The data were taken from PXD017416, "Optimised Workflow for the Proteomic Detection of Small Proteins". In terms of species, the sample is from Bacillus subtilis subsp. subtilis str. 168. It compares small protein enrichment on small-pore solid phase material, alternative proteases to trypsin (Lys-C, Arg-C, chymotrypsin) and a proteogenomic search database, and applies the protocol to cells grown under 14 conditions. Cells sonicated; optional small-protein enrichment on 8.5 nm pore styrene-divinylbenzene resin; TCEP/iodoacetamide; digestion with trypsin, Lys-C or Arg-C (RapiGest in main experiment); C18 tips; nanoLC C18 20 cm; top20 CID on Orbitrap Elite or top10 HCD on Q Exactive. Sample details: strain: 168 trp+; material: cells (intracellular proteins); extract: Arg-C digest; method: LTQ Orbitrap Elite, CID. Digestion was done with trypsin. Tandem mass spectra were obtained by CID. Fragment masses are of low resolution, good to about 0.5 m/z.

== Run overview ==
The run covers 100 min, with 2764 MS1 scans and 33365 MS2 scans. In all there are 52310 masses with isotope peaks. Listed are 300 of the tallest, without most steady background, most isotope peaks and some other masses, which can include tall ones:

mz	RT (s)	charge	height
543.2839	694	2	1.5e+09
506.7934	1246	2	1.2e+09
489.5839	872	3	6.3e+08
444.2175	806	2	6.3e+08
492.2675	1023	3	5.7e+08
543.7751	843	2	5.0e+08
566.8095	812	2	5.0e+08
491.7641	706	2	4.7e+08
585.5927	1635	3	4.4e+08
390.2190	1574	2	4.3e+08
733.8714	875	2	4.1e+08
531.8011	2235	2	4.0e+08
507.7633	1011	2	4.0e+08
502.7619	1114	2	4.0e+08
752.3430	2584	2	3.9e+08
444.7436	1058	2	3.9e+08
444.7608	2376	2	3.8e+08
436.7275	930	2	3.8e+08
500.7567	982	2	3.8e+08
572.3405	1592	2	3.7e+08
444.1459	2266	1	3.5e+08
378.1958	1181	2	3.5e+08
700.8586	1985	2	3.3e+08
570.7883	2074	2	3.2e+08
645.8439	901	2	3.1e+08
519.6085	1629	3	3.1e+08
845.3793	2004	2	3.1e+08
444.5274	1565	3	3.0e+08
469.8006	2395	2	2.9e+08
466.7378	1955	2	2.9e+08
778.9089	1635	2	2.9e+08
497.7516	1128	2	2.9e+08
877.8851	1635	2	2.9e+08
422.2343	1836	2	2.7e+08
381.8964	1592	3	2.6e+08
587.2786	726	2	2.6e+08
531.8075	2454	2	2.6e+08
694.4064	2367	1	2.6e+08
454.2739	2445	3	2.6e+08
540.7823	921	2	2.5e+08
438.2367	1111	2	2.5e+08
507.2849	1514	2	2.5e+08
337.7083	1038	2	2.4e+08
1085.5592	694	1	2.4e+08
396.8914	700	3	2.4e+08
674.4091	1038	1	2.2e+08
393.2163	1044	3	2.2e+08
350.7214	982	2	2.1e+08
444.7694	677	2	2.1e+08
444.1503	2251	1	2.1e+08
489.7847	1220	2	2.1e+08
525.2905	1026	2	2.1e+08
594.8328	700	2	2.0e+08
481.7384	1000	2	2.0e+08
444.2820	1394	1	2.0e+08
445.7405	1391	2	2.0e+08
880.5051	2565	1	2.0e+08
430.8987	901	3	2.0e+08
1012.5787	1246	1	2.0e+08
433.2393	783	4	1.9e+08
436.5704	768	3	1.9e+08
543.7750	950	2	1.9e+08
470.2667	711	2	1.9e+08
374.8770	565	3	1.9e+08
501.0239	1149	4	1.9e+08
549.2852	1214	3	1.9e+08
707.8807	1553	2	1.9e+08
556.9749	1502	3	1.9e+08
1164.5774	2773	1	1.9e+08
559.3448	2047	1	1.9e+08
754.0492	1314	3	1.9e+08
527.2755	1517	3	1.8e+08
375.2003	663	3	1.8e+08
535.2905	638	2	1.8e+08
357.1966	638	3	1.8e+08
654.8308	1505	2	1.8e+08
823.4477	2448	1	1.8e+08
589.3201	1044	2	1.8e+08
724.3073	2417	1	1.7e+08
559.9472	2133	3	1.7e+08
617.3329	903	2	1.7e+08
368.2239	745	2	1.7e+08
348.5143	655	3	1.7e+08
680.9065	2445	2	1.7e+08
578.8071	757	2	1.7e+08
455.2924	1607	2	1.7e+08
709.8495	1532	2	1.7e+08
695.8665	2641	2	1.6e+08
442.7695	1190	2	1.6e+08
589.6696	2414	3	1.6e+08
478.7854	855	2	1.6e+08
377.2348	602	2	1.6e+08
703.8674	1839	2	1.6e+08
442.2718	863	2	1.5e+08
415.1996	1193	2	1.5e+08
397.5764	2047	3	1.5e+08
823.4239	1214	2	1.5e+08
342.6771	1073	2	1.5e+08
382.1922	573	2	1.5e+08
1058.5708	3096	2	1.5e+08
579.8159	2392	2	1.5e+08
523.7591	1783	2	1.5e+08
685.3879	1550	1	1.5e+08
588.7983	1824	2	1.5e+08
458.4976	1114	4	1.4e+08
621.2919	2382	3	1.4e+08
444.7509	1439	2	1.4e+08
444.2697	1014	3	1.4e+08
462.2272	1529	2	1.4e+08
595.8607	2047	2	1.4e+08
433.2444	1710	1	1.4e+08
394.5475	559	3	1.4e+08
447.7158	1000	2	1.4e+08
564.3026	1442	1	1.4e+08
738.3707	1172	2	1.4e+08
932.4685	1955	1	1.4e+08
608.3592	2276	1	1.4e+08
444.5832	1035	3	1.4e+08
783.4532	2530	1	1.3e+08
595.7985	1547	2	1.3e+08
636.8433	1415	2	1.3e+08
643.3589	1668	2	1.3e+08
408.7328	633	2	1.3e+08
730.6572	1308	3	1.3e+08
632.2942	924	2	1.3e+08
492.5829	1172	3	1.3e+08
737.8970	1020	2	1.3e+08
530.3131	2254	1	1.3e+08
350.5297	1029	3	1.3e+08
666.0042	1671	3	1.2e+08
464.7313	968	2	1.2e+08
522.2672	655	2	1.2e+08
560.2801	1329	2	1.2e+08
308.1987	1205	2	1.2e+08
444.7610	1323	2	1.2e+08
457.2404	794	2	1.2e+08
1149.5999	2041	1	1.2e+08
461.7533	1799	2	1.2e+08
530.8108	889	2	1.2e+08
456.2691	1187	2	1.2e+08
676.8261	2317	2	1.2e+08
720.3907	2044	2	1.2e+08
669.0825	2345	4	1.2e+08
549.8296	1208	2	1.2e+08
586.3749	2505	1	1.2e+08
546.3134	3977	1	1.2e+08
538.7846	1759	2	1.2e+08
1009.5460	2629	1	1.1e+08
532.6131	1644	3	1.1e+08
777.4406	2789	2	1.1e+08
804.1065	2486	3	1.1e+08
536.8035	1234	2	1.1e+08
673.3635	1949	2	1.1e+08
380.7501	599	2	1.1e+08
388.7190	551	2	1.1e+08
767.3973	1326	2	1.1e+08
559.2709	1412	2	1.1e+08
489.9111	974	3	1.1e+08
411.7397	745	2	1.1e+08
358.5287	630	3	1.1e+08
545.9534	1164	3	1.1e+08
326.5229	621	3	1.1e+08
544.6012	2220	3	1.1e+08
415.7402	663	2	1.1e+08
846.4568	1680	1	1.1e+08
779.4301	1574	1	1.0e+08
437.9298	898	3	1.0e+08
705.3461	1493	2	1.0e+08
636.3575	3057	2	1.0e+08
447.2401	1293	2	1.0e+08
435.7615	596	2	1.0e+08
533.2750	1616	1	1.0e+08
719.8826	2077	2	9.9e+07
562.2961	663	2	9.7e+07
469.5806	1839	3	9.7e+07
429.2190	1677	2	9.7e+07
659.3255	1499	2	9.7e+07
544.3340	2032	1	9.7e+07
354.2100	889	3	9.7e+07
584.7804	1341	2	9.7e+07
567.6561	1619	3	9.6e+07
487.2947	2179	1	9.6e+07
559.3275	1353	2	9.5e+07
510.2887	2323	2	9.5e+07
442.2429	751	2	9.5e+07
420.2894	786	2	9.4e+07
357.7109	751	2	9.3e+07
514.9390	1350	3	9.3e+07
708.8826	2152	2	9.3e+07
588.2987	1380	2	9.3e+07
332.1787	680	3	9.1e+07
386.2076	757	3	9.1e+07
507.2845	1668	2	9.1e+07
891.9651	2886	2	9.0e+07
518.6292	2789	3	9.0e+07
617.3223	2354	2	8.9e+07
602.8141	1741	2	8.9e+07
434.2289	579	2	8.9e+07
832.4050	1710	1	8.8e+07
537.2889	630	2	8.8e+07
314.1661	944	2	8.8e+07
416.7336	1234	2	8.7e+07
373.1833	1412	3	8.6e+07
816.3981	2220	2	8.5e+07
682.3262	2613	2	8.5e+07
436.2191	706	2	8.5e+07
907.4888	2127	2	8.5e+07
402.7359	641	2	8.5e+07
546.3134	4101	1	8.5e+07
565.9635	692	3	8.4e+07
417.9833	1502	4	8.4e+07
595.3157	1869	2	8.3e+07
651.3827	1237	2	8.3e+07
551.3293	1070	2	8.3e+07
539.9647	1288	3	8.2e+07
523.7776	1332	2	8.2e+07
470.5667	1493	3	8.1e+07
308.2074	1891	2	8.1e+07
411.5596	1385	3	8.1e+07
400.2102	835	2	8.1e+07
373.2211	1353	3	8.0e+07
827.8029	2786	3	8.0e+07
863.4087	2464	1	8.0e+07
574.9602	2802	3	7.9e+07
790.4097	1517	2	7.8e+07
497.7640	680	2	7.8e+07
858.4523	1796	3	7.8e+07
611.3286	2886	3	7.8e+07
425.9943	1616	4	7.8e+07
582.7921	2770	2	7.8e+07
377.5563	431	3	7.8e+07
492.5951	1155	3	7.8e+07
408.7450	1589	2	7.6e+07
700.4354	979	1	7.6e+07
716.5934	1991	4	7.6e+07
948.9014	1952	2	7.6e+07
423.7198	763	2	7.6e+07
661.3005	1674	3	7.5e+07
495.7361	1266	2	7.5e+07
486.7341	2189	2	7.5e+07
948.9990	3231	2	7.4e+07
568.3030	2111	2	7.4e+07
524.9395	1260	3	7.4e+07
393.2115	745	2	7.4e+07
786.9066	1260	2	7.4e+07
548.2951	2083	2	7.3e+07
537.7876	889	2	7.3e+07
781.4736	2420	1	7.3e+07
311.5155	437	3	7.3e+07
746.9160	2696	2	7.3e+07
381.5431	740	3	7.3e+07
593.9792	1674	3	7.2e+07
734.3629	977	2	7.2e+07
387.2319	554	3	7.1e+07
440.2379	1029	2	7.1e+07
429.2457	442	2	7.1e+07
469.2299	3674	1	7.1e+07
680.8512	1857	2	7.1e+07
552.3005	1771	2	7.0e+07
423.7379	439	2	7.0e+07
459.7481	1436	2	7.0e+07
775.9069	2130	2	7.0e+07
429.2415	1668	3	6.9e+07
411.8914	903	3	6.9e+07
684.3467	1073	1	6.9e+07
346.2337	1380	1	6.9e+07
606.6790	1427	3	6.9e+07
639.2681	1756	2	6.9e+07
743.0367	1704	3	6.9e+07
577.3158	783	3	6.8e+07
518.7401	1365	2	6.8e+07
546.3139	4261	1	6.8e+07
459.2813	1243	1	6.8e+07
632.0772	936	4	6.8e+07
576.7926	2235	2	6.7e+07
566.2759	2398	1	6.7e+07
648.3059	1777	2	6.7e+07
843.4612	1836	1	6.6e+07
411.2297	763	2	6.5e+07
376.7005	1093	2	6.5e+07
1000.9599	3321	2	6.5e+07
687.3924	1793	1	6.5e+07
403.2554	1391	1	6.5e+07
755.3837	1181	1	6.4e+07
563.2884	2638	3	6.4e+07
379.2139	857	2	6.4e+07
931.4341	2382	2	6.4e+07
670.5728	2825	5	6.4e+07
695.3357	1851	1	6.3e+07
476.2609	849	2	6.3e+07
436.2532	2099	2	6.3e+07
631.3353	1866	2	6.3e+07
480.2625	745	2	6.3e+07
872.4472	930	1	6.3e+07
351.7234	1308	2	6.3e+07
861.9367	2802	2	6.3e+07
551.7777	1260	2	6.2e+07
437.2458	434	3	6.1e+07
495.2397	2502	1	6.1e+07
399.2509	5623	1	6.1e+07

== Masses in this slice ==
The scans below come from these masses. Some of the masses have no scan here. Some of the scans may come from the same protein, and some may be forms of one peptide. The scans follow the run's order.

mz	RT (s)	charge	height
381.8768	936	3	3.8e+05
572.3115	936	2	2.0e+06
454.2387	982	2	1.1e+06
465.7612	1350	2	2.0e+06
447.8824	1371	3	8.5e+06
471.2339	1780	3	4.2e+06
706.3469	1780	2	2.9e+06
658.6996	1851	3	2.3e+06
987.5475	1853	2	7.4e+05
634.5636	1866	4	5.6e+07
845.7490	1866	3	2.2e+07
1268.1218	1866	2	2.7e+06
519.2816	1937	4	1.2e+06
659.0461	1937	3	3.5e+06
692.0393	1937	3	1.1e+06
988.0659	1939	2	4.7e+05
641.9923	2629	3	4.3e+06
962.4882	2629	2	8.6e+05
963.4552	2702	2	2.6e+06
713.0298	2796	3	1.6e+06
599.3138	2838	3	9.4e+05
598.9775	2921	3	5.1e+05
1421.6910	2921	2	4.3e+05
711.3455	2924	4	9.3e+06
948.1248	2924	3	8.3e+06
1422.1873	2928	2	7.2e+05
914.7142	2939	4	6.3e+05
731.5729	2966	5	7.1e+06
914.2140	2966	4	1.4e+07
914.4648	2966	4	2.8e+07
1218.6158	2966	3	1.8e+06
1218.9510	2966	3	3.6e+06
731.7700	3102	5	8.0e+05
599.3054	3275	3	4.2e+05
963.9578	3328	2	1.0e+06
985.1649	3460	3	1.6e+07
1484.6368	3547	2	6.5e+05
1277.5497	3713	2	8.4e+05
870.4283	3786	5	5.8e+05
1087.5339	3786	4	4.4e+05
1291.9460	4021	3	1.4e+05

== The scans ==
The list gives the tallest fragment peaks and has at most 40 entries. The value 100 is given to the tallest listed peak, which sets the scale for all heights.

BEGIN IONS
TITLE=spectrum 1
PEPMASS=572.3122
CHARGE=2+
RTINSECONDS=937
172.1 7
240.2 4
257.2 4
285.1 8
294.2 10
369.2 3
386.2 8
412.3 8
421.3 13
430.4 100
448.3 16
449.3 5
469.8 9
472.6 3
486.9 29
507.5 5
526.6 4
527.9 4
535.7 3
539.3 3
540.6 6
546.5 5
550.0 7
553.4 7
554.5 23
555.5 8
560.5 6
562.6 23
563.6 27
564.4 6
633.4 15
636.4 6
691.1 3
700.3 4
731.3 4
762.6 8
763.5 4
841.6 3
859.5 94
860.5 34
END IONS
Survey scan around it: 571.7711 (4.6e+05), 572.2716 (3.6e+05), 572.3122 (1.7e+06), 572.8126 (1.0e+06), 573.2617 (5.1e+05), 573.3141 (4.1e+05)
Peak identities: 294.2 [y2], 448.3 [y4], 633.4 [y6], 762.6 [y7], 859.5 [y8], 486.9 [y9^2], 172.1 [b2], 285.1 [b3], 841.6 [y8-H2O], 421.3 [y8-H2O^2], 257.2 [a3], 430.4 [y8^2 or y4-H2O], 563.6 [parent-H2O^2], 449.3 [y4 iso1], 763.5 [y7 iso1], 860.5 [y8 iso1]
First choice: GNLPEGKPGFK, 0.99
From: Putative efflux system component YknX (yknX, O31710)

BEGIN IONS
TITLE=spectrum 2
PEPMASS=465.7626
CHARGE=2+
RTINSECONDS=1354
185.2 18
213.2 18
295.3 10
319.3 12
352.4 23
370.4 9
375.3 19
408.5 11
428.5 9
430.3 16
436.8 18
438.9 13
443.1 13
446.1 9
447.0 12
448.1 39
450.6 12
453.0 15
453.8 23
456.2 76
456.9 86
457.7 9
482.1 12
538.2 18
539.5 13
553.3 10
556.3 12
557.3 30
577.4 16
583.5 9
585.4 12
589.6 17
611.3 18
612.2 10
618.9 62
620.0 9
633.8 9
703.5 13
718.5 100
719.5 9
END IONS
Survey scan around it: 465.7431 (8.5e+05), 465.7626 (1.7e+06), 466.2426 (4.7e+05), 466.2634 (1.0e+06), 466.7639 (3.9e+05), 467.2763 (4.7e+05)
Peak identities: 375.3 [y3], 295.3 [y5^2], 718.5 [y6], 213.2 [b2], 443.1 [b4], 556.3 [b5], 185.2 [a2], 456.9 [parent-H2O^2], 719.5 [y6 iso1]
First choice: LVETLAER, 0.90
From: Dihydroneopterin aldolase (folB, P28823)

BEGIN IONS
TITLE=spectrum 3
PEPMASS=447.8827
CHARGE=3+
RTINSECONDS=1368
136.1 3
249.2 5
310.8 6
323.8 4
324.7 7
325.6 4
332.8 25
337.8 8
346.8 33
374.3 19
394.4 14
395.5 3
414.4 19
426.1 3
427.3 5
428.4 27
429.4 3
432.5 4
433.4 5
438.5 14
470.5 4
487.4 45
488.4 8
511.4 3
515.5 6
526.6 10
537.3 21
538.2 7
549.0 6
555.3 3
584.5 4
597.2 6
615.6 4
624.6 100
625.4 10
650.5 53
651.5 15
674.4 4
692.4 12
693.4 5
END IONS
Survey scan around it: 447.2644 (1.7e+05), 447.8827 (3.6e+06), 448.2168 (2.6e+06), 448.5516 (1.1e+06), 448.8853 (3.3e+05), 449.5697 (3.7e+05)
Peak identities: 692.4 [y5], 346.8 [y5^2], 428.4 [y6^2], 487.4 [b4], 650.5 [b5], 584.5 [b9^2], 136.1 [immonium Y], 488.4 [b4 iso1], 651.5 [b5 iso1], 693.4 [y5 iso1]
First choice: FPQNYFC[Carbamidomethyl]IPR, 0.80
From: DOD-type homing endonuclease domain-containing protein (B4122_1234, A0AAP1H7Y3), if the peptide is right

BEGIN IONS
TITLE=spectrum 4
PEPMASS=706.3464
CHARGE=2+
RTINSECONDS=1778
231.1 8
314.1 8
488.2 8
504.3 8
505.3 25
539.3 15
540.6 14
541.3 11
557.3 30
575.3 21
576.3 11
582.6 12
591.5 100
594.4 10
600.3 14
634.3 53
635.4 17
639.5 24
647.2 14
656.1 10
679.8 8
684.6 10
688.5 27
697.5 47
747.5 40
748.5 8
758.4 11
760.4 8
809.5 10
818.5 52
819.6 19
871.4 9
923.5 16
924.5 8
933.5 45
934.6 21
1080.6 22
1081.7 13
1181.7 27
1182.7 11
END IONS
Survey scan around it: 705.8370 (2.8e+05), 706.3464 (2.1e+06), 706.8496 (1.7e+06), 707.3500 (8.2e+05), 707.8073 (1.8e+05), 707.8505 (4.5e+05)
Peak identities: 505.3 [y4], 634.3 [y5], 747.5 [y6], 818.5 [y7], 933.5 [y8], 1080.6 [y9], 1181.7 [y10], 591.5 [y10^2], 656.1 [y11^2], 231.1 [b2], 594.4 [b5], 488.2 [y4-NH3], 314.1 [b3-H2O], 760.4 [b7-H2O], 697.5 [parent-H2O^2], 635.4 [y5 iso1], 748.5 [y6 iso1], 819.6 [y7 iso1], 934.6 [y8 iso1], 1081.7 [y9 iso1], 1182.7 [y10 iso1]
First choice: TETFDAIEMAKR, 0.99
From: Enolase (eno, P37869)

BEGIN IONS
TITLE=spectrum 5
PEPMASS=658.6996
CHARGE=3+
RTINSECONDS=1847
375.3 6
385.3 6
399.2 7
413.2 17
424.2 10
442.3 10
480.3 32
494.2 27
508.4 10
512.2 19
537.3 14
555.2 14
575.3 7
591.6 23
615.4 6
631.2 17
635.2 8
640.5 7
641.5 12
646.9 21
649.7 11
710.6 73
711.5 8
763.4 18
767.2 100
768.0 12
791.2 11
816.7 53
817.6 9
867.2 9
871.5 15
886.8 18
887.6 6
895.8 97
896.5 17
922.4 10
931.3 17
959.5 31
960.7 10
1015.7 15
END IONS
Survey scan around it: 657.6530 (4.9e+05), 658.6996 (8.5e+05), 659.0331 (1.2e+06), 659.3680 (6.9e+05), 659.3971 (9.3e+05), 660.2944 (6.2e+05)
Peak identities: 635.2 [y5], 763.4 [y6], 959.5 [y8], 480.3 [y8^2], 710.6 [y12^2], 767.2 [y13^2], 816.7 [y14^2], 867.2 [y15^2], 895.8 [y16^2], 931.3 [y17^2], 442.3 [b5], 555.2 [b6], 1015.7 [b10], 508.4 [b10^2], 424.2 [b5-H2O], 537.3 [b6-H2O], 960.7 [y8 iso1]
First choice: IAGTVLGKFQPVQQC[Carbamidomethyl]TVK, 0.99
From: Dihydroneopterin aldolase (folB, P28823)

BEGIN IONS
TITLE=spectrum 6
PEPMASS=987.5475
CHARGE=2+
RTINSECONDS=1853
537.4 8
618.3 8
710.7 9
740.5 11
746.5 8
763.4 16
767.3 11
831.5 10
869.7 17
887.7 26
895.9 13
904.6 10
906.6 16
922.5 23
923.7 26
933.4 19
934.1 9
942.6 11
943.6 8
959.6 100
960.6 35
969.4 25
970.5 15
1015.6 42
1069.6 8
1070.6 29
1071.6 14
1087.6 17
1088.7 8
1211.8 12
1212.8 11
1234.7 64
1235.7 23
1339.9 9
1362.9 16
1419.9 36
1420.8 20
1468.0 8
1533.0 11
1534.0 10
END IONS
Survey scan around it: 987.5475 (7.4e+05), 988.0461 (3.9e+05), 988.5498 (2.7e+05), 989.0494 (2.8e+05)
The same neutral mass as scan 5, in a different charge state and at about the same time. Shared peaks include scan 5's b10, y6, y8, y12^2 and y13^2.
Peak identities: 763.4 [y6], 959.6 [y8], 1087.6 [y9], 1234.7 [y10], 1362.9 [y11], 1419.9 [y12], 710.7 [y12^2], 1533.0 [y13], 767.3 [y13^2], 740.5 [b8], 887.7 [b9], 1015.6 [b10], 1211.8 [b12], 1339.9 [b13], 1468.0 [b14], 746.5 [y6-NH3], 942.6 [y8-NH3], 1069.6 [y9-H2O], 1070.6 [y9-NH3], 537.4 [b6-H2O], 869.7 [b9-H2O], 618.3 [y5-NH3 or y10^2], 943.6 [y8-NH3 iso1], 960.6 [y8 iso1], 1071.6 [y9-NH3 iso1], 1088.7 [y9 iso1], 1212.8 [b12 iso1], 1235.7 [y10 iso1], 1420.8 [y12 iso1], 1534.0 [y13 iso1]
First choice: IAGTVLGKFQPVQQC[Carbamidomethyl]TVK, 0.99
From: Dihydroneopterin aldolase (folB, P28823)

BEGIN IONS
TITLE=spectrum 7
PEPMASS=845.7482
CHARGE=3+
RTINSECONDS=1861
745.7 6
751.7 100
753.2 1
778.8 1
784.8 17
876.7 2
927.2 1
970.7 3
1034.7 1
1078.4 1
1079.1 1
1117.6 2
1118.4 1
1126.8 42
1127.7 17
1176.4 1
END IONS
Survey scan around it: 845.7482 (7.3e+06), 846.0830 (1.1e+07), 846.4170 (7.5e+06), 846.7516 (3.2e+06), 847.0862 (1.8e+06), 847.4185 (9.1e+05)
Peak identities: 876.7 [y15^2], 970.7 [y17^2], 1126.8 [y21^2], 751.7 [y21^3], 784.8 [y22^3], 1117.6 [y21-H2O^2]
First choice: ALVPSGASTGEYEAVELRDGDKDR, 0.90
From: Enolase (eno, P37869)

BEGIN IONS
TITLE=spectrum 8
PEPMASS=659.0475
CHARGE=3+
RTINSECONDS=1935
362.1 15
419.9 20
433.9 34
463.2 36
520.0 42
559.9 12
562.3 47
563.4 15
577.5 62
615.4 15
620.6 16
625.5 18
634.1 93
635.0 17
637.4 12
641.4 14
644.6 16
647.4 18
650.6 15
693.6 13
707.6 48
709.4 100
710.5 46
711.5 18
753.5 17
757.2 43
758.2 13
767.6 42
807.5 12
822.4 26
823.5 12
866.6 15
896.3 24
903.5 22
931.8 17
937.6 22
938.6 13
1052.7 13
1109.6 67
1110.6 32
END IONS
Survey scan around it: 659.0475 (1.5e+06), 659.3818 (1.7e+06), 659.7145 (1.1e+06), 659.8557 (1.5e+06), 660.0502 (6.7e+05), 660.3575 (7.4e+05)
Peak identities: 362.1 [y3], 463.2 [y4], 562.3 [y5], 709.4 [y6], 822.4 [y7], 937.6 [y8], 1052.7 [y9], 1109.6 [y10], 559.9 [y15^3], 903.5 [y16^2], 931.8 [y17^2], 767.6 [b7], 866.6 [b8], 433.9 [b8^2], 520.0 [b10^2], 577.5 [b11^2], 634.1 [b12^2], 707.6 [b13^2], 757.2 [b14^2], 807.5 [b15^2], 637.4 [b6-NH3], 563.4 [y5 iso1], 710.5 [y6 iso1], 823.5 [y7 iso1], 938.6 [y8 iso1], 1110.6 [y10 iso1]
First choice: LGKKVQLVGDDLFVTNTK, 0.99
From: Enolase (eno, P37869)

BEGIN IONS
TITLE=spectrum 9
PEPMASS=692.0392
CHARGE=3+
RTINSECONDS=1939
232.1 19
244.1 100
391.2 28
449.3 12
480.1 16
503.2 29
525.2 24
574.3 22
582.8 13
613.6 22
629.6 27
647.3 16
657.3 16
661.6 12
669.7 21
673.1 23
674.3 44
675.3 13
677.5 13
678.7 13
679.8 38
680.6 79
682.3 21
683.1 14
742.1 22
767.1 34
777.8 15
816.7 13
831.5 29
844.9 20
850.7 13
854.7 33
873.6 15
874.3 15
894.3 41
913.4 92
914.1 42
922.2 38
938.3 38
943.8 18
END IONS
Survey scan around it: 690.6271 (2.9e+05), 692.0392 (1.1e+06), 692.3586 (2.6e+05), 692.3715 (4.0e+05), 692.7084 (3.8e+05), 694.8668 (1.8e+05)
Peak identities: 232.1 [y2], 503.2 [y5], 574.3 [y6], 831.5 [y9], 480.1 [y10^2], 674.3 [y13^2], 767.1 [y15^2], 816.7 [y16^2], 873.6 [y17^2], 938.3 [y18^2], 922.2 [b18^2], 525.2 [b5-NH3], 742.1 [b14-H2O^2]
First choice: QAENVANFLKKGSLAGVDGR, 0.99
From: Single-stranded DNA-binding protein A (ssbA, P37455)

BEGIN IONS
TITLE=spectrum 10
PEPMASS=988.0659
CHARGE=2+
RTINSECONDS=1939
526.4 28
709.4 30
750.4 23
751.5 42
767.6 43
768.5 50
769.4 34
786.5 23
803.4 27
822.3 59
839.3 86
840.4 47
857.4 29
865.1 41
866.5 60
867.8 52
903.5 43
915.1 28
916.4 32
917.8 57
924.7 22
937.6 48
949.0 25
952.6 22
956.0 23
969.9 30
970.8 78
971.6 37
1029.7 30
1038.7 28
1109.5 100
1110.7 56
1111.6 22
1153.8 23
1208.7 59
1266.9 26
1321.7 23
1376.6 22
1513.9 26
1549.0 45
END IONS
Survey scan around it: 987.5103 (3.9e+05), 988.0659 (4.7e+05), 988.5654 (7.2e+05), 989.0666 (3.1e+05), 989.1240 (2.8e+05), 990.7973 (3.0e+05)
Same neutral mass as scan 8, at another charge and at about the same time. Recurring here: that scan's b7, b8, y6, y8 and y10.
Peak identities: 709.4 [y6], 937.6 [y8], 1109.5 [y10], 1208.7 [y11], 1321.7 [y12], 1549.0 [y14], 839.3 [y15^2], 526.4 [b5], 767.6 [b7], 866.5 [b8], 1038.7 [b10], 1153.8 [b11], 1266.9 [b12], 915.1 [b17^2], 750.4 [b7-NH3], 1110.7 [y10 iso1]
First choice: LGKKVQLVGDDLFVTNTK, 0.99
From: Enolase (eno, P37869)

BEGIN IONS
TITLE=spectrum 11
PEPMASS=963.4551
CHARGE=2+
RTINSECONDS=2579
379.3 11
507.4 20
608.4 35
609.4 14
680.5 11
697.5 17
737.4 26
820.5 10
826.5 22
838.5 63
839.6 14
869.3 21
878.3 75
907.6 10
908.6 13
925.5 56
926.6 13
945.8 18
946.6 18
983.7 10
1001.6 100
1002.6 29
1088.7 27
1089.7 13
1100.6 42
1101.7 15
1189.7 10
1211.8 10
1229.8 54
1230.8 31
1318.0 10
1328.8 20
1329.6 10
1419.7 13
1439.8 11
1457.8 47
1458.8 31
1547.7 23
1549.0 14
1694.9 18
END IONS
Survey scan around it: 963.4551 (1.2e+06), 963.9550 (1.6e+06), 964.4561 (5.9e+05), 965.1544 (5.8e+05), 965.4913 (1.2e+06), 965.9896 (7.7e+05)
Peak identities: 379.3 [y3], 507.4 [y5], 608.4 [y6], 737.4 [y7], 838.5 [y8], 1001.6 [y9], 1100.6 [y10], 1229.8 [y11], 1328.8 [y12], 1457.8 [y13], 878.3 [y16^2], 697.5 [b7], 826.5 [b8], 925.5 [b9], 1088.7 [b10], 1189.7 [b11], 1419.7 [b13], 1547.7 [b15], 1694.9 [b16], 1439.8 [y13-H2O], 680.5 [b7-NH3], 907.6 [b9-H2O], 908.6 [b9-NH3], 820.5 [y8-H2O or y15-H2O^2], 609.4 [y6 iso1], 839.6 [y8 iso1], 926.6 [b9 iso1], 1002.6 [y9 iso1], 1089.7 [b10 iso1], 1101.7 [y10 iso1], 1230.8 [y11 iso1], 1329.6 [y12 iso1], 1458.8 [y13 iso1]
First choice: GNPTVEVEVYTETGAFGR, 0.99
From: Enolase (eno, P37869)

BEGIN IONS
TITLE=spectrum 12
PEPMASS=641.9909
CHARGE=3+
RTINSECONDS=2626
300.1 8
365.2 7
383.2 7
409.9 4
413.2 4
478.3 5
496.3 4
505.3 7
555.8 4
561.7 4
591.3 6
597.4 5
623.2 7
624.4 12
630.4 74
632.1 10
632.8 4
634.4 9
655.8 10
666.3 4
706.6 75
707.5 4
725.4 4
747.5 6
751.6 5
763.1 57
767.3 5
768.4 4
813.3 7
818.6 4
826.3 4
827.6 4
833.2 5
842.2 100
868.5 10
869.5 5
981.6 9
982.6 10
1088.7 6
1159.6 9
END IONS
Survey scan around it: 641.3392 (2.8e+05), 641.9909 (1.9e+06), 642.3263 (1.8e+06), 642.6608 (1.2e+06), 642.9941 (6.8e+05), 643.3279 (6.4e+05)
Compared with scan 4, this peptide measures about 512.27 Da heavier. The peaks in common include scan 4's y4, y5, y6, y7, y10^2 and y11^2.
Peak identities: 505.3 [y4], 634.4 [y5], 747.5 [y6], 818.6 [y7], 409.9 [y7^2], 591.3 [y10^2], 655.8 [y11^2], 706.6 [y12^2], 763.1 [y13^2], 842.2 [y15^2], 383.2 [b4-NH3], 597.4 [b6-NH3], 725.4 [b7-H2O], 1088.7 [b10-H2O], 1159.6 [b11-H2O]
First choice: QIGTLTETFDAIEMAKR, 0.99
From: Enolase (eno, P37869)

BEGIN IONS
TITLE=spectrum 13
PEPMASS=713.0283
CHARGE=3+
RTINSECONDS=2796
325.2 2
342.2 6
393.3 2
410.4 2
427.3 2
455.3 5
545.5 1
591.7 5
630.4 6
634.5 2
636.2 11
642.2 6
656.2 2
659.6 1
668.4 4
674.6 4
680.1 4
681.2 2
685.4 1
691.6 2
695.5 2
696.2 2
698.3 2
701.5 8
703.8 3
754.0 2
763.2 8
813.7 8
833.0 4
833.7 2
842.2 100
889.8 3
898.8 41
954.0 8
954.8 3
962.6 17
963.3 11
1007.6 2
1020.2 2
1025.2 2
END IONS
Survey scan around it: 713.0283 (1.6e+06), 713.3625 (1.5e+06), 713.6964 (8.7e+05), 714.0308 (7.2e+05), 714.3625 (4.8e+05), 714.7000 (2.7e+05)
Peak identities: 763.2 [y13^2], 813.7 [y14^2], 842.2 [y15^2], 898.8 [y16^2], 962.6 [y17^2], 642.2 [y17^3], 342.2 [b3], 455.3 [b4], 833.0 [y15-H2O^2], 636.2 [y17-H2O^3]
First choice: VNQIGTLTETFDAIEMAKR, 0.90
From: Enolase (eno, P37869)

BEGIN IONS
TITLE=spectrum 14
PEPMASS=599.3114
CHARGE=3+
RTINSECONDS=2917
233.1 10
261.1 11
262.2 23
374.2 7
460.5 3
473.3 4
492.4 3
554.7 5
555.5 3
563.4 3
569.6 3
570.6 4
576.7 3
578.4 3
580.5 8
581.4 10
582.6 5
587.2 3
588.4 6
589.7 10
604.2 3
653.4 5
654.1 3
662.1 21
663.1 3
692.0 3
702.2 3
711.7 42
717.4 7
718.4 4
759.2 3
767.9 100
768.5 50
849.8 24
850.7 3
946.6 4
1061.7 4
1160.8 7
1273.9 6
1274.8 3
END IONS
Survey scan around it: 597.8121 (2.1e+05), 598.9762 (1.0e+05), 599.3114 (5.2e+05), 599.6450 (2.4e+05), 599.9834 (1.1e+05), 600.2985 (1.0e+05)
Peak identities: 262.2 [y2], 554.7 [y9^2], 662.1 [y11^2], 711.7 [y12^2], 849.8 [y14^2], 261.1 [b2], 374.2 [b3], 588.4 [b5], 233.1 [a2], 767.9 [y13^2 or b13^2]
First choice: PYIVDVYAREVLDSR isolated at M+1, 0.99
From: Enolase (eno, P37869)

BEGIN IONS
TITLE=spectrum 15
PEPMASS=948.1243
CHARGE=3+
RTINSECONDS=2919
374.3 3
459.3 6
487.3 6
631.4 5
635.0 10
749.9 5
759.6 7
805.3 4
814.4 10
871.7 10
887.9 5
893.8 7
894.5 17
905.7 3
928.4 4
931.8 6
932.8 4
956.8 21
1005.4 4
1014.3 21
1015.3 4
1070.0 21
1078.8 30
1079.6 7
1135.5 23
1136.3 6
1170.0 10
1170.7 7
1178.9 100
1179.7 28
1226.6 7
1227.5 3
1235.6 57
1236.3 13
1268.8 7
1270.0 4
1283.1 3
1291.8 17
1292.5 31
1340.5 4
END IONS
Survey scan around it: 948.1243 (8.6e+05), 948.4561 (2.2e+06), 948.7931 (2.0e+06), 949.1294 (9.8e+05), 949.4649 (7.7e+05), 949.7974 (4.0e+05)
Peak identities: 631.4 [y5], 759.6 [y6], 1268.8 [y10], 635.0 [y10^2], 814.4 [y13^2], 871.7 [y14^2], 928.4 [y15^2], 956.8 [y16^2], 1014.3 [y17^2], 1078.8 [y18^2], 1135.5 [y19^2], 1178.9 [y20^2], 1235.6 [y21^2], 1291.8 [y22^2], 1340.5 [y23^2], 374.3 [b3], 487.3 [b4], 931.8 [b8], 1070.0 [y18-H2O^2 or y18-NH3^2], 1170.0 [y20-H2O^2 or y20-NH3^2], 932.8 [b8 iso1], 1270.0 [y10 iso1]
First choice: YPIISIEDGLDENDWEGHKLLTER, 0.99
From: Enolase (eno, P37869)

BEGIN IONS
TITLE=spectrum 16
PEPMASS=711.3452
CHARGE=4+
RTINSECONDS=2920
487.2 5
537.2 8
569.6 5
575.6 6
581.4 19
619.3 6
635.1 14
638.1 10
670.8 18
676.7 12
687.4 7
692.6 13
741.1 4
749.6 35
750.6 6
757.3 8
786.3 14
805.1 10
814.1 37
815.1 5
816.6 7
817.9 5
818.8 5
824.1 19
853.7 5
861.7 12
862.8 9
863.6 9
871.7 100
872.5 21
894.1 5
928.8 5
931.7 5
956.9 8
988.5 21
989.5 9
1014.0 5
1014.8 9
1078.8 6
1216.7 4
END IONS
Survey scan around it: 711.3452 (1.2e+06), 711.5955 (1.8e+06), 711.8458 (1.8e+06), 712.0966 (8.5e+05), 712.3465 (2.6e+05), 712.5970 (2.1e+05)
Same neutral mass as scan 15, at another charge and at about the same time. The peaks in common include scan 15's b4, b8, y10^2, y13^2, y14^2, y16^2, y17^2 and y18^2.
Peak identities: 635.1 [y10^2], 692.6 [y11^2], 749.6 [y12^2], 814.1 [y13^2], 871.7 [y14^2], 581.4 [y14^3], 956.9 [y16^2], 638.1 [y16^3], 1014.0 [y17^2], 676.7 [y17^3], 1078.8 [y18^2], 757.3 [y19^3], 786.3 [y20^3], 824.1 [y21^3], 861.7 [y22^3], 894.1 [y23^3], 487.2 [b4], 687.4 [b6], 816.6 [b7], 931.7 [b8], 988.5 [b9], 1216.7 [b11], 805.1 [y13-H2O^2], 989.5 [b9 iso1]
First choice: YPIISIEDGLDENDWEGHKLLTER, 0.99
From: Enolase (eno, P37869)

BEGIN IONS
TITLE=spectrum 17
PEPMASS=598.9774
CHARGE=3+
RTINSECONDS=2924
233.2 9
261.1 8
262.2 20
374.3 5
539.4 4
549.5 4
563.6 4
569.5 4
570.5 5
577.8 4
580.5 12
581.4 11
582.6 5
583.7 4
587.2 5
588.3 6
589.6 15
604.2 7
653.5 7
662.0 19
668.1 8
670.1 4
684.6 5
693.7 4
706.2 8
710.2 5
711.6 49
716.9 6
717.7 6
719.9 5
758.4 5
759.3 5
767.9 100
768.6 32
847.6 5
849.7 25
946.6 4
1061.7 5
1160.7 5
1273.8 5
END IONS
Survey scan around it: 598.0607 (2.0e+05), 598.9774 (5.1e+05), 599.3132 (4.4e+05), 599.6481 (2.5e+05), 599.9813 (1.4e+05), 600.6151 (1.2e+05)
Peak identities: 262.2 [y2], 662.0 [y11^2], 711.6 [y12^2], 849.7 [y14^2], 261.1 [b2], 374.3 [b3], 588.3 [b5], 539.4 [b9^2], 758.4 [b13-H2O^2], 233.2 [a2], 767.9 [y13^2 or b13^2]
First choice: PYIVDVYAREVLDSR, 0.99
From: Enolase (eno, P37869)

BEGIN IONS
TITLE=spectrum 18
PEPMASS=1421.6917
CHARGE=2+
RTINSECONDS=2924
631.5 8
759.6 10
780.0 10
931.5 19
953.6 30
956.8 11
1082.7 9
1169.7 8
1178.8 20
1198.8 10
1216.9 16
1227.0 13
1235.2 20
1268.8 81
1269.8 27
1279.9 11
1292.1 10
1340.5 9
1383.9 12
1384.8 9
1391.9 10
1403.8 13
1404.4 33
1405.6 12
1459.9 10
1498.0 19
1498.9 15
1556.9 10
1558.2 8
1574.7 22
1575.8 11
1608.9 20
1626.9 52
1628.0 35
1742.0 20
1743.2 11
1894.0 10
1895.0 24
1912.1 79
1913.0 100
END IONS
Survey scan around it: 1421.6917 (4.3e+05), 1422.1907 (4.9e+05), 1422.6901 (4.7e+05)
The same neutral mass as scan 16, at another charge and at about the same time. The peaks in common include that scan's b8, b11 and y16^2.
Peak identities: 631.5 [y5], 759.6 [y6], 953.6 [y8], 1082.7 [y9], 1268.8 [y10], 1383.9 [y11], 1498.0 [y12], 1626.9 [y13], 1742.0 [y14], 1912.1 [y16], 956.8 [y16^2], 1178.8 [y20^2], 1235.2 [y21^2], 1292.1 [y22^2], 1340.5 [y23^2], 931.5 [b8], 1216.9 [b11], 1459.9 [b13], 1574.7 [b14], 1608.9 [y13-H2O], 1894.0 [y16-H2O], 1895.0 [y16-NH3], 1169.7 [y20-H2O^2], 1198.8 [b11-H2O], 1556.9 [b14-H2O], 1269.8 [y10 iso1], 1384.8 [y11 iso1], 1498.9 [y12 iso1], 1575.8 [b14 iso1], 1628.0 [y13 iso1], 1913.0 [y16 iso1]
First choice: YPIISIEDGLDENDWEGHKLLTER, 0.99
From: Enolase (eno, P37869)

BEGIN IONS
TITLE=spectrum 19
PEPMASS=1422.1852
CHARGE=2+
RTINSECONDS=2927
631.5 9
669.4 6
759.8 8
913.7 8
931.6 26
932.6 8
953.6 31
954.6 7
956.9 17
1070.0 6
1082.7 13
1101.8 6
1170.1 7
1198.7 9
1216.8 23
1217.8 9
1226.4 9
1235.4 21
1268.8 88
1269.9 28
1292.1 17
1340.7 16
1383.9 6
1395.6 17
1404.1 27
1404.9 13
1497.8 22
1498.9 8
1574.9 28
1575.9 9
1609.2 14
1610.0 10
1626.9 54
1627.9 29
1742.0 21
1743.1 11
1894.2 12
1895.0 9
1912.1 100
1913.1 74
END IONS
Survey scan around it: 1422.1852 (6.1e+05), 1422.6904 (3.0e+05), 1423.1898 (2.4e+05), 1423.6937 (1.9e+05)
Compared with scan 18, the neutral mass is about 0.99 Da heavier. The peaks in common include that scan's b11, y5, y6, y8, y9, y10, y11 and y23^2.
Peak identities: 631.5 [y5], 759.8 [y6], 953.6 [y8], 1082.7 [y9], 1268.8 [y10], 1383.9 [y11], 1498.9 [y12], 1627.9 [y13], 1913.1 [y16], 1340.7 [y23^2], 931.6 [b8], 1101.8 [b10], 1216.8 [b11], 1070.0 [y18-H2O^2], 1170.1 [y20-H2O^2], 669.4 [b6-H2O], 913.7 [b8-H2O], 1198.7 [b11-H2O], 932.6 [b8 iso1], 954.6 [y8 iso1], 1217.8 [b11 iso1], 1269.9 [y10 iso1]
First choice: YPIISIEDGLDEN[Deamidated]DWEGHKLLTER, 0.85
From: Enolase (eno, P37869)

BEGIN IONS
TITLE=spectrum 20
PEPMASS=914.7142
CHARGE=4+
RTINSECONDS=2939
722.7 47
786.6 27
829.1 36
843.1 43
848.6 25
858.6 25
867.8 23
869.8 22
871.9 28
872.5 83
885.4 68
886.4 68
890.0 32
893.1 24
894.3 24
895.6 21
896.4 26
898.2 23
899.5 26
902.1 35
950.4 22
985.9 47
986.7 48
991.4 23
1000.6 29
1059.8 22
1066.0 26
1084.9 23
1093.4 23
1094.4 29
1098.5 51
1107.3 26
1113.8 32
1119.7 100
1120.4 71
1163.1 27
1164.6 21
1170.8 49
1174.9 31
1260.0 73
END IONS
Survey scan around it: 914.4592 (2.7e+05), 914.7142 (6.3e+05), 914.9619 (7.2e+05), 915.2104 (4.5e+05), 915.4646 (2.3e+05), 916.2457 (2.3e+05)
Peak identities: 885.4 [y7], 1000.6 [y8], 1113.8 [y9], 1170.8 [y10], 950.4 [y16^2], 1119.7 [y28^3], 722.7 [b12^2], 786.6 [b13^2], 843.1 [b14^2], 1093.4 [b19^2], 1174.9 [b20^2], 869.8 [b15-H2O^2]
First choice: VAKYNQLLRIEDQLAETAQYHGIN[Deamidated]SFYNLNK isolated at M+1, 0.50; or VAKYNQLLRIEDQLAETAQ[Deamidated]YHGIN[Deamidated]SFYNLNK, 0.10; or VAKYNQLLRIEDQ[Deamidated]LAETAQYHGIN[Deamidated]SFYNLNK, 0.05
From: Enolase (eno, P37869), if the peptide is right

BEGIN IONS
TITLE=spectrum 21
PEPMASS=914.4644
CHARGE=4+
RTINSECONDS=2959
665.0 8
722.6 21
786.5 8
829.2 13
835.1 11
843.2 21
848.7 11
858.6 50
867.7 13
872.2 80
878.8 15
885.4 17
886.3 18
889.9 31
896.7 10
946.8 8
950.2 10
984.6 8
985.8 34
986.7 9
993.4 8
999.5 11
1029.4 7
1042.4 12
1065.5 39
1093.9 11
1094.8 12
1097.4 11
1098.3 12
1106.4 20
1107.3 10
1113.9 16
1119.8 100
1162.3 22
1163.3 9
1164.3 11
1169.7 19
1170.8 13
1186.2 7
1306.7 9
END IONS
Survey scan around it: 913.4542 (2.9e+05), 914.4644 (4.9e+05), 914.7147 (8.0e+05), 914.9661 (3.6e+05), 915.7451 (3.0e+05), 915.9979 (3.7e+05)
Peak identities: 885.4 [y7], 999.5 [y8], 1169.7 [y10], 1306.7 [y11], 985.8 [y17^2], 1164.3 [y20^2], 1065.5 [y27^3], 1119.8 [y28^3], 1186.2 [y30^3], 665.0 [b11^2], 722.6 [b12^2], 786.5 [b13^2], 843.2 [b14^2], 878.8 [b15^2], 1029.4 [b18^2], 1093.9 [b19^2], 848.7 [b22^3], 886.3 [y15^2 or b23^3], 984.6 [b17-H2O^2 or y25^3], 1170.8 [y10 iso1]
First choice: VAKYNQLLRIEDQLAETAQ[Deamidated]YHGINSFYNLNK, 0.45; or VAKYNQLLRIEDQLAETAQYHGINSFYNLNK isolated at M+1, 0.35
A deamidated peptide is hard to tell from a heavier isotope of the unmodified one.
From: Enolase (eno, P37869), if the peptide is right

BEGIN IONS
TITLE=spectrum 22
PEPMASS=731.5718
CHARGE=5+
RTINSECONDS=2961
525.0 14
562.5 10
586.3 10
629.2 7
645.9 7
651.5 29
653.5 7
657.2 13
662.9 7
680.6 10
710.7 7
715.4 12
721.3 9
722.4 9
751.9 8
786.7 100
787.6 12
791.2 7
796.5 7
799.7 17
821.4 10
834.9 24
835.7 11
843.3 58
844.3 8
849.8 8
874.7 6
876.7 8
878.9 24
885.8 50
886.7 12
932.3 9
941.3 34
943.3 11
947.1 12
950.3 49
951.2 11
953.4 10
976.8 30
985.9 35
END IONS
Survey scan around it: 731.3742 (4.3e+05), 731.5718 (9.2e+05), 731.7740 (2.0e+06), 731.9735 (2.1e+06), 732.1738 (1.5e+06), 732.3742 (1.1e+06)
Peak identities: 651.5 [y5], 834.9 [y14^2], 950.3 [y16^2], 985.9 [y17^2], 722.4 [b12^2], 786.7 [b13^2], 843.3 [b14^2], 878.9 [b15^2], 586.3 [b15^3], 943.3 [b16^2], 629.2 [b16^3], 662.9 [b17^3], 885.8 [y15^2 or b23^3]
First choice: VAKYNQLLRIEDQLAETAQYHGINSFYNLNK, 0.90
From: Enolase (eno, P37869)

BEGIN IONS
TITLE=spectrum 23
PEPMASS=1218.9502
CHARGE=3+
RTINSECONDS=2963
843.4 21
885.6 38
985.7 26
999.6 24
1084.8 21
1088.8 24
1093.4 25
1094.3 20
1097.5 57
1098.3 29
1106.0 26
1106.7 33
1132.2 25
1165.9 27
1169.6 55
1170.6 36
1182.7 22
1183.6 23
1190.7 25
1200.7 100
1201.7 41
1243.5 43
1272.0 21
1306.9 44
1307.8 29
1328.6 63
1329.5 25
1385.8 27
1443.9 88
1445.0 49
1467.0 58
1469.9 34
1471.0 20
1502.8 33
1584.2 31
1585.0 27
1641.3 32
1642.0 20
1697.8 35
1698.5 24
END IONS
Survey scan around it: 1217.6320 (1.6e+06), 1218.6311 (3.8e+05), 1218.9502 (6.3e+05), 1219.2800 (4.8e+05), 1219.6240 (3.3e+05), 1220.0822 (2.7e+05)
Peak identities: 885.6 [y7], 999.6 [y8], 1169.6 [y10], 1306.9 [y11], 1469.9 [y12], 1106.0 [y19^2], 1200.7 [b10], 1328.6 [b23^2], 1385.8 [b24^2], 1502.8 [b26^2], 1584.2 [b27^2], 1641.3 [b28^2], 1697.8 [b29^2], 1182.7 [b10-H2O], 1084.8 [b19-H2O^2], 1170.6 [y10 iso1], 1201.7 [b10 iso1], 1307.8 [y11 iso1], 1471.0 [y12 iso1]
First choice: VAKYNQ[Deamidated]LLRIEDQLAETAQYHGINSFYNLNK, 0.35; or VAKYN[Deamidated]QLLRIEDQLAETAQYHGINSFYNLNK, 0.35
The fragments leave the site open.
From: Enolase (eno, P37869), if the peptide is right

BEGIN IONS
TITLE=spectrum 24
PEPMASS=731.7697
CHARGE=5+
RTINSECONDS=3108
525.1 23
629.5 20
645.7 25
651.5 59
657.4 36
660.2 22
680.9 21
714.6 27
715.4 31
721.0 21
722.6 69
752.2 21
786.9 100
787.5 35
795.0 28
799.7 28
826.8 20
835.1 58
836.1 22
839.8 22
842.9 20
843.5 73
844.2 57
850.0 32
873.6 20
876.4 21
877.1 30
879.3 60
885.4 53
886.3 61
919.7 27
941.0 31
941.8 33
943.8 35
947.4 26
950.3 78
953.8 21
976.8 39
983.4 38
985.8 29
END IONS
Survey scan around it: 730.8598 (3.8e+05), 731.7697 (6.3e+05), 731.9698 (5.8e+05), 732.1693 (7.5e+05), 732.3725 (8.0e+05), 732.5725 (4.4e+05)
Peak identities: 651.5 [y5], 885.4 [y7], 950.3 [y16^2], 722.6 [b12^2], 843.5 [b14^2], 879.3 [b15^2], 943.8 [b16^2], 629.5 [b16^3], 886.3 [b23^3], 985.8 [y17^2 or b17-NH3^2]
First choice: VAKYNQLLRIEDQ[Deamidated]LAETAQYHGINSFYNLNK, 0.25; or VAKYNQLLRIEDQLAETAQYHGIN[Deamidated]SFYNLNK, 0.15; or VAKYNQ[Deamidated]LLRIEDQLAETAQYHGINSFYNLNK, 0.15; or VAKYN[Deamidated]QLLRIEDQLAETAQYHGINSFYNLNK, 0.15
The fragments leave the site open.
From: Enolase (eno, P37869), if the peptide is right

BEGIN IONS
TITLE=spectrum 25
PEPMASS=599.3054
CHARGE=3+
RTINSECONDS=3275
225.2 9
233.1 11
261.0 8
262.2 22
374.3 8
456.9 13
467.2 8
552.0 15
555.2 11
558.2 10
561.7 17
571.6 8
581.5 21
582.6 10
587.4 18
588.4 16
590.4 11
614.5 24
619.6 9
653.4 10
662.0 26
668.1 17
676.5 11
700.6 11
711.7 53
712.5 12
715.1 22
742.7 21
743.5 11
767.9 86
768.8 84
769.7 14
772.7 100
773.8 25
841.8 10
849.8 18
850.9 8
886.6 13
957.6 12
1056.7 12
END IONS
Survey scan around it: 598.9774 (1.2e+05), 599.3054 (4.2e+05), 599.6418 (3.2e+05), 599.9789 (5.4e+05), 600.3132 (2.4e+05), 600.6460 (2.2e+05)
Peak identities: -
First choice: no confident match

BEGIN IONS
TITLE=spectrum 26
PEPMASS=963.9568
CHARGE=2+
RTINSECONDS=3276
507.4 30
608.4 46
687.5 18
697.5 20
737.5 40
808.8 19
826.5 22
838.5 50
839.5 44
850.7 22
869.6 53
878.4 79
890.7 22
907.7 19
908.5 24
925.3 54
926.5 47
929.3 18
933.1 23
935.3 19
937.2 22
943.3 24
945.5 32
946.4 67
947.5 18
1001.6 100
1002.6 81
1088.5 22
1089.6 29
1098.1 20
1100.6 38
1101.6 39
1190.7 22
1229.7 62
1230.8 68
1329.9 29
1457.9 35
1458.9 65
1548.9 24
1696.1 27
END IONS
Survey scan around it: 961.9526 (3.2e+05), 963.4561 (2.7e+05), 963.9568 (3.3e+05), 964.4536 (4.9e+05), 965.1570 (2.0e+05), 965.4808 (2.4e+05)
Peak identities: -
First choice: unknown

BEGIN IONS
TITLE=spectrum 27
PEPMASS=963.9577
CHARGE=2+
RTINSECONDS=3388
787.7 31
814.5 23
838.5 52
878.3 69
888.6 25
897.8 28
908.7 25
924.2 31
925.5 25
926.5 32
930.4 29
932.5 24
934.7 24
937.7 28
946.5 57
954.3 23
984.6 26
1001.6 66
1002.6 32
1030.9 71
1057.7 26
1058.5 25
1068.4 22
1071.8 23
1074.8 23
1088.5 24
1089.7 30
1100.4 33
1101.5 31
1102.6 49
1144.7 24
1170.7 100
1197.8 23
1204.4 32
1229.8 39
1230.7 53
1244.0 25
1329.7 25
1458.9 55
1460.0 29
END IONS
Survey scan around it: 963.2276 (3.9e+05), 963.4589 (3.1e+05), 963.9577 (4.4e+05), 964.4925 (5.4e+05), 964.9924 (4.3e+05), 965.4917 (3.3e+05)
Peak identities: -
First choice: no confident match

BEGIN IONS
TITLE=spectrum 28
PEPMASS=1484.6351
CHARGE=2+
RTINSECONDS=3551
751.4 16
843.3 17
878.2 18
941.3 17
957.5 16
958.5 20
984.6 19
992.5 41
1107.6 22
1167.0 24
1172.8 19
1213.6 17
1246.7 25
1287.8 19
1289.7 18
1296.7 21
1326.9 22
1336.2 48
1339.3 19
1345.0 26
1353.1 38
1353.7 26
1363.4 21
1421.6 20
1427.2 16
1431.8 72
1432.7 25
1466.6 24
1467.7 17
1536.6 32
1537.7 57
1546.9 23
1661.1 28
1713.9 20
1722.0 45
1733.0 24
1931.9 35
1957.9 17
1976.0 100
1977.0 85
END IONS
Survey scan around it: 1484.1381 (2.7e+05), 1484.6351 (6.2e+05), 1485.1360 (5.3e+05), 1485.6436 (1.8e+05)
Peak identities: 1246.7 [y11], 1431.8 [y13], 1546.9 [y14], 1661.1 [y15], 1976.0 [y18], 1363.4 [y25^2], 1427.2 [y26^2], 992.5 [b9], 1421.6 [b13], 1536.6 [b14], 1722.0 [b16], 1931.9 [b18], 1296.7 [b24^2], 1353.1 [b25^2], 1713.9 [y16-H2O], 1289.7 [b12-H2O], 1432.7 [y13 iso1], 1977.0 [y18 iso1]
First choice: NQGNSFNDDPFANDGKPIDISDDDLPF isolated at M+1, 0.90
From: Single-stranded DNA-binding protein A (ssbA, P37455)

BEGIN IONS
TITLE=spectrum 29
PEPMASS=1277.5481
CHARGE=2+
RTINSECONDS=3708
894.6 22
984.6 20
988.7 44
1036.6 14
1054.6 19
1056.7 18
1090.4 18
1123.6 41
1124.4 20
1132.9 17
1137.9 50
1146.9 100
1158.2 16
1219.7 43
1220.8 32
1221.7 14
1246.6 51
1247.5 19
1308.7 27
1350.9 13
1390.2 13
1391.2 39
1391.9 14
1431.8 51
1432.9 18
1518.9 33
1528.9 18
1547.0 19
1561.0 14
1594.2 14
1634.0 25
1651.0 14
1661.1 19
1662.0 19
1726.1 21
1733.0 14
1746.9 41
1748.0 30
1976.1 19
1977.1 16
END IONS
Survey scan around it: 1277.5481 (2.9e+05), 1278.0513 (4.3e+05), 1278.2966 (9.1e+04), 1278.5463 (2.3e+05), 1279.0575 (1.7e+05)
Peak identities: 1036.6 [y9], 1246.6 [y11], 1431.8 [y13], 1547.0 [y14], 1661.1 [y15], 1976.1 [y18], 988.7 [y18^2], 894.6 [b8], 1123.6 [b10], 1308.7 [b12], 1518.9 [b14], 1634.0 [b15], 1746.9 [b16], 1090.4 [b20^2], 1146.9 [b21^2], 1528.9 [y14-H2O], 1124.4 [b10 iso1], 1247.5 [y11 iso1], 1432.9 [y13 iso1], 1662.0 [y15 iso1], 1748.0 [b16 iso1], 1977.1 [y18 iso1]
First choice: SFNDDPFANDGKPIDISDDDLPF, 0.90
From: Single-stranded DNA-binding protein A (ssbA, P37455)

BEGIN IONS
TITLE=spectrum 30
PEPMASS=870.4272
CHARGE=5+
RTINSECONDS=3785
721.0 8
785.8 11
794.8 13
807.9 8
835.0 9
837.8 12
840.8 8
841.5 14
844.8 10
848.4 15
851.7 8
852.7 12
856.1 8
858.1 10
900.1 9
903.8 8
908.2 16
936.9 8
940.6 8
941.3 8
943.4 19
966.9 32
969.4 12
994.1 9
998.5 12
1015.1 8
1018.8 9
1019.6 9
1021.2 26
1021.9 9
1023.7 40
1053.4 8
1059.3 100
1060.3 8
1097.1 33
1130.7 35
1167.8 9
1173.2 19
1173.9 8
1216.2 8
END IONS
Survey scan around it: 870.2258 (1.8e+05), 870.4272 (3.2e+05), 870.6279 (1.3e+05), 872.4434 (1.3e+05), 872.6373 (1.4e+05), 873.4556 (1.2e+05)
Peak identities: 721.0 [y13^2], 835.0 [y15^2], 807.9 [y21^3], 900.1 [y23^3], 966.9 [y25^3], 1021.2 [y26^3], 1130.7 [y29^3], 1173.2 [y30^3], 1216.2 [y31^3], 1059.3 [b10], 941.3 [b9-NH3], 1097.1 [b29^3 or y28^3], 1060.3 [b10 iso1]
First choice: AGQTDDLEQTINYAELYHVC[Carbamidomethyl]KDIVEGEPVKLVETLAER isolated at M+2, 0.40; or AGQTDDLEQTIN[Deamidated]YAELYHVC[Carbamidomethyl]KDIVEGEPVKLVETLAER isolated at M+1, 0.25; or AGQTDDLEQ[Deamidated]TINYAELYHVC[Carbamidomethyl]KDIVEGEPVKLVETLAER isolated at M+1, 0.10; or AGQ[Deamidated]TDDLEQTINYAELYHVC[Carbamidomethyl]KDIVEGEPVKLVETLAER isolated at M+1, 0.10
A deamidated peptide is hard to tell from a heavier isotope of the unmodified one.
From: Dihydroneopterin aldolase (folB, P28823), if the peptide is right

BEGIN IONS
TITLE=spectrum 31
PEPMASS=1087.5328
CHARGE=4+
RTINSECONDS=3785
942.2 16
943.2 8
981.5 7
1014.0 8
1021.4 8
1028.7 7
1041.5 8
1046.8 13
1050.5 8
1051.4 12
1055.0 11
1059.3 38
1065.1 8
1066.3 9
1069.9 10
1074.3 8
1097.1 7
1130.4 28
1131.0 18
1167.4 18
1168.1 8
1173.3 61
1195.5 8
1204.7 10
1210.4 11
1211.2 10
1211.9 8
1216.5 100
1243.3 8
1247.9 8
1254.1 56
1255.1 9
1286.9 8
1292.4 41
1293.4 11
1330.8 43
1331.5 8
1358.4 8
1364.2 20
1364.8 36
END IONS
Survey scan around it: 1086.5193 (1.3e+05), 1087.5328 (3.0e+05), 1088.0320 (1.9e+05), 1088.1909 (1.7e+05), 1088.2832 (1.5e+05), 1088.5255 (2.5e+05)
Peak identities: 1173.3 [y30^3], 1364.2 [y35^3], 1059.3 [b10 or y27^3], 1292.4 [y33^3 or y22^2], 1330.8 [b23-H2O^2 or y34^3]
First choice: AGQTDDLEQTINYAELYHVC[Carbamidomethyl]KDIVEGEPVKLVETLAER isolated at M+1, 0.45; or AGQ[Deamidated]TDDLEQTINYAELYHVC[Carbamidomethyl]KDIVEGEPVKLVETLAER, 0.05; or AGQTDDLEQ[Deamidated]TINYAELYHVC[Carbamidomethyl]KDIVEGEPVKLVETLAER, 0.05; or AGQTDDLEQTIN[Deamidated]YAELYHVC[Carbamidomethyl]KDIVEGEPVKLVETLAER, 0.05
From: Dihydroneopterin aldolase (folB, P28823), if the peptide is right

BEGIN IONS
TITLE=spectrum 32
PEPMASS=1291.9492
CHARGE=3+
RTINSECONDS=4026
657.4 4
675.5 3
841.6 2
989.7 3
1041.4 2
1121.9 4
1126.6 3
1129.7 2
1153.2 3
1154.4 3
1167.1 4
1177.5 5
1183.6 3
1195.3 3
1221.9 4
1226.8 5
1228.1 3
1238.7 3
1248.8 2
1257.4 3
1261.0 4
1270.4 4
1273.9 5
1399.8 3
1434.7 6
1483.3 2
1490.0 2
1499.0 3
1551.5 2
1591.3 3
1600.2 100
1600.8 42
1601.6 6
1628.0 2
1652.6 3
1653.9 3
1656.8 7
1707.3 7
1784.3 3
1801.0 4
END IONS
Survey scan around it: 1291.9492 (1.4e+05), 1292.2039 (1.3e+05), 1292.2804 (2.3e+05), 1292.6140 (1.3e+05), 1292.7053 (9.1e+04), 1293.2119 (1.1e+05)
Peak identities: 1126.6 [y9], 1183.6 [y10], 1167.1 [y21^2], 1434.7 [y26^2], 1600.2 [y29^2], 1656.8 [y30^2], 1707.3 [y31^2], 675.5 [b6], 1801.0 [b33^2], 1591.3 [y29-H2O^2], 657.4 [b6-H2O], 1238.7 [b11-H2O]
First choice: LAEFTIPAYSYVSVVELSN[Deamidated]YLASGDGDPYENPHVR, 0.55; or LAEFTIPAYSYVSVVELSNYLASGDGDPYEN[Deamidated]PHVR, 0.10
The fragments leave the site open.
From: Coproheme decarboxylase (chdC, P39645), if the peptide is right

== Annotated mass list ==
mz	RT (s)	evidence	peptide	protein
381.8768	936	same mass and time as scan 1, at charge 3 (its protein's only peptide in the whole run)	GNLPEGKPGFK	yknX (rests on one peptide)
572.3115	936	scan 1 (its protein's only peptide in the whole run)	GNLPEGKPGFK	yknX (rests on one peptide)
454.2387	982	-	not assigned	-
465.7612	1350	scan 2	LVETLAER	folB
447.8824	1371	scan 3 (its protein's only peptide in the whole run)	FPQNYFC[Carbamidomethyl]IPR (uncertain)	DOD-type homing endonuclease domain-containing protein (A0AAP1H7Y3), if the peptide is right (rests on one peptide)
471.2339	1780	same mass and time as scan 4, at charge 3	TETFDAIEMAKR	eno
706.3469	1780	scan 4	TETFDAIEMAKR	eno
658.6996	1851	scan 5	IAGTVLGKFQPVQQC[Carbamidomethyl]TVK	folB
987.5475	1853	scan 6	IAGTVLGKFQPVQQC[Carbamidomethyl]TVK	folB
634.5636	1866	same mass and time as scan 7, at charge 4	ALVPSGASTGEYEAVELRDGDKDR	eno
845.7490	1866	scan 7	ALVPSGASTGEYEAVELRDGDKDR	eno
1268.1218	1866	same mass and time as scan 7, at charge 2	ALVPSGASTGEYEAVELRDGDKDR	eno
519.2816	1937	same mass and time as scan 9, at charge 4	QAENVANFLKKGSLAGVDGR	ssbA
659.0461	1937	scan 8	LGKKVQLVGDDLFVTNTK	eno
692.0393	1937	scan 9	QAENVANFLKKGSLAGVDGR	ssbA
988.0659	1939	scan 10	LGKKVQLVGDDLFVTNTK	eno
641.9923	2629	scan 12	QIGTLTETFDAIEMAKR	eno
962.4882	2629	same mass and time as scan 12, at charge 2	QIGTLTETFDAIEMAKR	eno
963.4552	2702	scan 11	GNPTVEVEVYTETGAFGR	eno
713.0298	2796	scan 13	VNQIGTLTETFDAIEMAKR	eno
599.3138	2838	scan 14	PYIVDVYAREVLDSR isolated at M+1	eno
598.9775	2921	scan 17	PYIVDVYAREVLDSR	eno
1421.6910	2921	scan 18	YPIISIEDGLDENDWEGHKLLTER	eno
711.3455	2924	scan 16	YPIISIEDGLDENDWEGHKLLTER	eno
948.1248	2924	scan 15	YPIISIEDGLDENDWEGHKLLTER	eno
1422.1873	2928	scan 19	YPIISIEDGLDEN[Deamidated]DWEGHKLLTER	eno
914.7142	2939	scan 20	VAKYNQLLRIEDQLAETAQYHGIN[Deamidated]SFYNLNK isolated at M+1 (only a guess)	eno, if the peptide is right
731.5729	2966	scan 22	VAKYNQLLRIEDQLAETAQYHGINSFYNLNK	eno
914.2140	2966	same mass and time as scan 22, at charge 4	VAKYNQLLRIEDQLAETAQYHGINSFYNLNK	eno
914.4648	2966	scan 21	VAKYNQLLRIEDQLAETAQ[Deamidated]YHGINSFYNLNK (only a guess)	eno, if the peptide is right
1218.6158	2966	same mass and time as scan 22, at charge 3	VAKYNQLLRIEDQLAETAQYHGINSFYNLNK	eno
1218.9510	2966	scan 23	VAKYNQ[Deamidated]LLRIEDQLAETAQYHGINSFYNLNK (only a guess)	eno, if the peptide is right
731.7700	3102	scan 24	VAKYNQLLRIEDQ[Deamidated]LAETAQYHGINSFYNLNK (only a guess)	eno, if the peptide is right
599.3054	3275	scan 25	not assigned	-
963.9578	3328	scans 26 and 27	not assigned	-
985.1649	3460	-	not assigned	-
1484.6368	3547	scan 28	NQGNSFNDDPFANDGKPIDISDDDLPF isolated at M+1	ssbA
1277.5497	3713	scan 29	SFNDDPFANDGKPIDISDDDLPF	ssbA
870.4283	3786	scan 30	AGQTDDLEQTINYAELYHVC[Carbamidomethyl]KDIVEGEPVKLVETLAER isolated at M+2 (only a guess)	folB, if the peptide is right
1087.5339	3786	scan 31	AGQTDDLEQTINYAELYHVC[Carbamidomethyl]KDIVEGEPVKLVETLAER isolated at M+1 (only a guess)	folB, if the peptide is right
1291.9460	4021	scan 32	LAEFTIPAYSYVSVVELSN[Deamidated]YLASGDGDPYENPHVR (uncertain)	chdC, if the peptide is right

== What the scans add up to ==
- Scans 2, 5 and 6: 2 peptides of Dihydroneopterin aldolase (folB, P28823). These scans cover residues 71-96 of its 120 residues. Scans 30 and 31 may belong here too.
- Scans 4, 7, 8, 10, 11, 12, 13, 14, 15, 16, 17, 18, 19 and 22: 9 peptides of Enolase (eno, P37869). These scans cover residues 2-58, 281-322, 340-358 and 400-430 of its 430 residues. Scans 20, 21, 23 and 24 may belong here too.
- Scans 9, 28 and 29: 3 peptides of Single-stranded DNA-binding protein A (ssbA, P37455). These scans cover residues 57-76 and 146-172 of its 172 residues.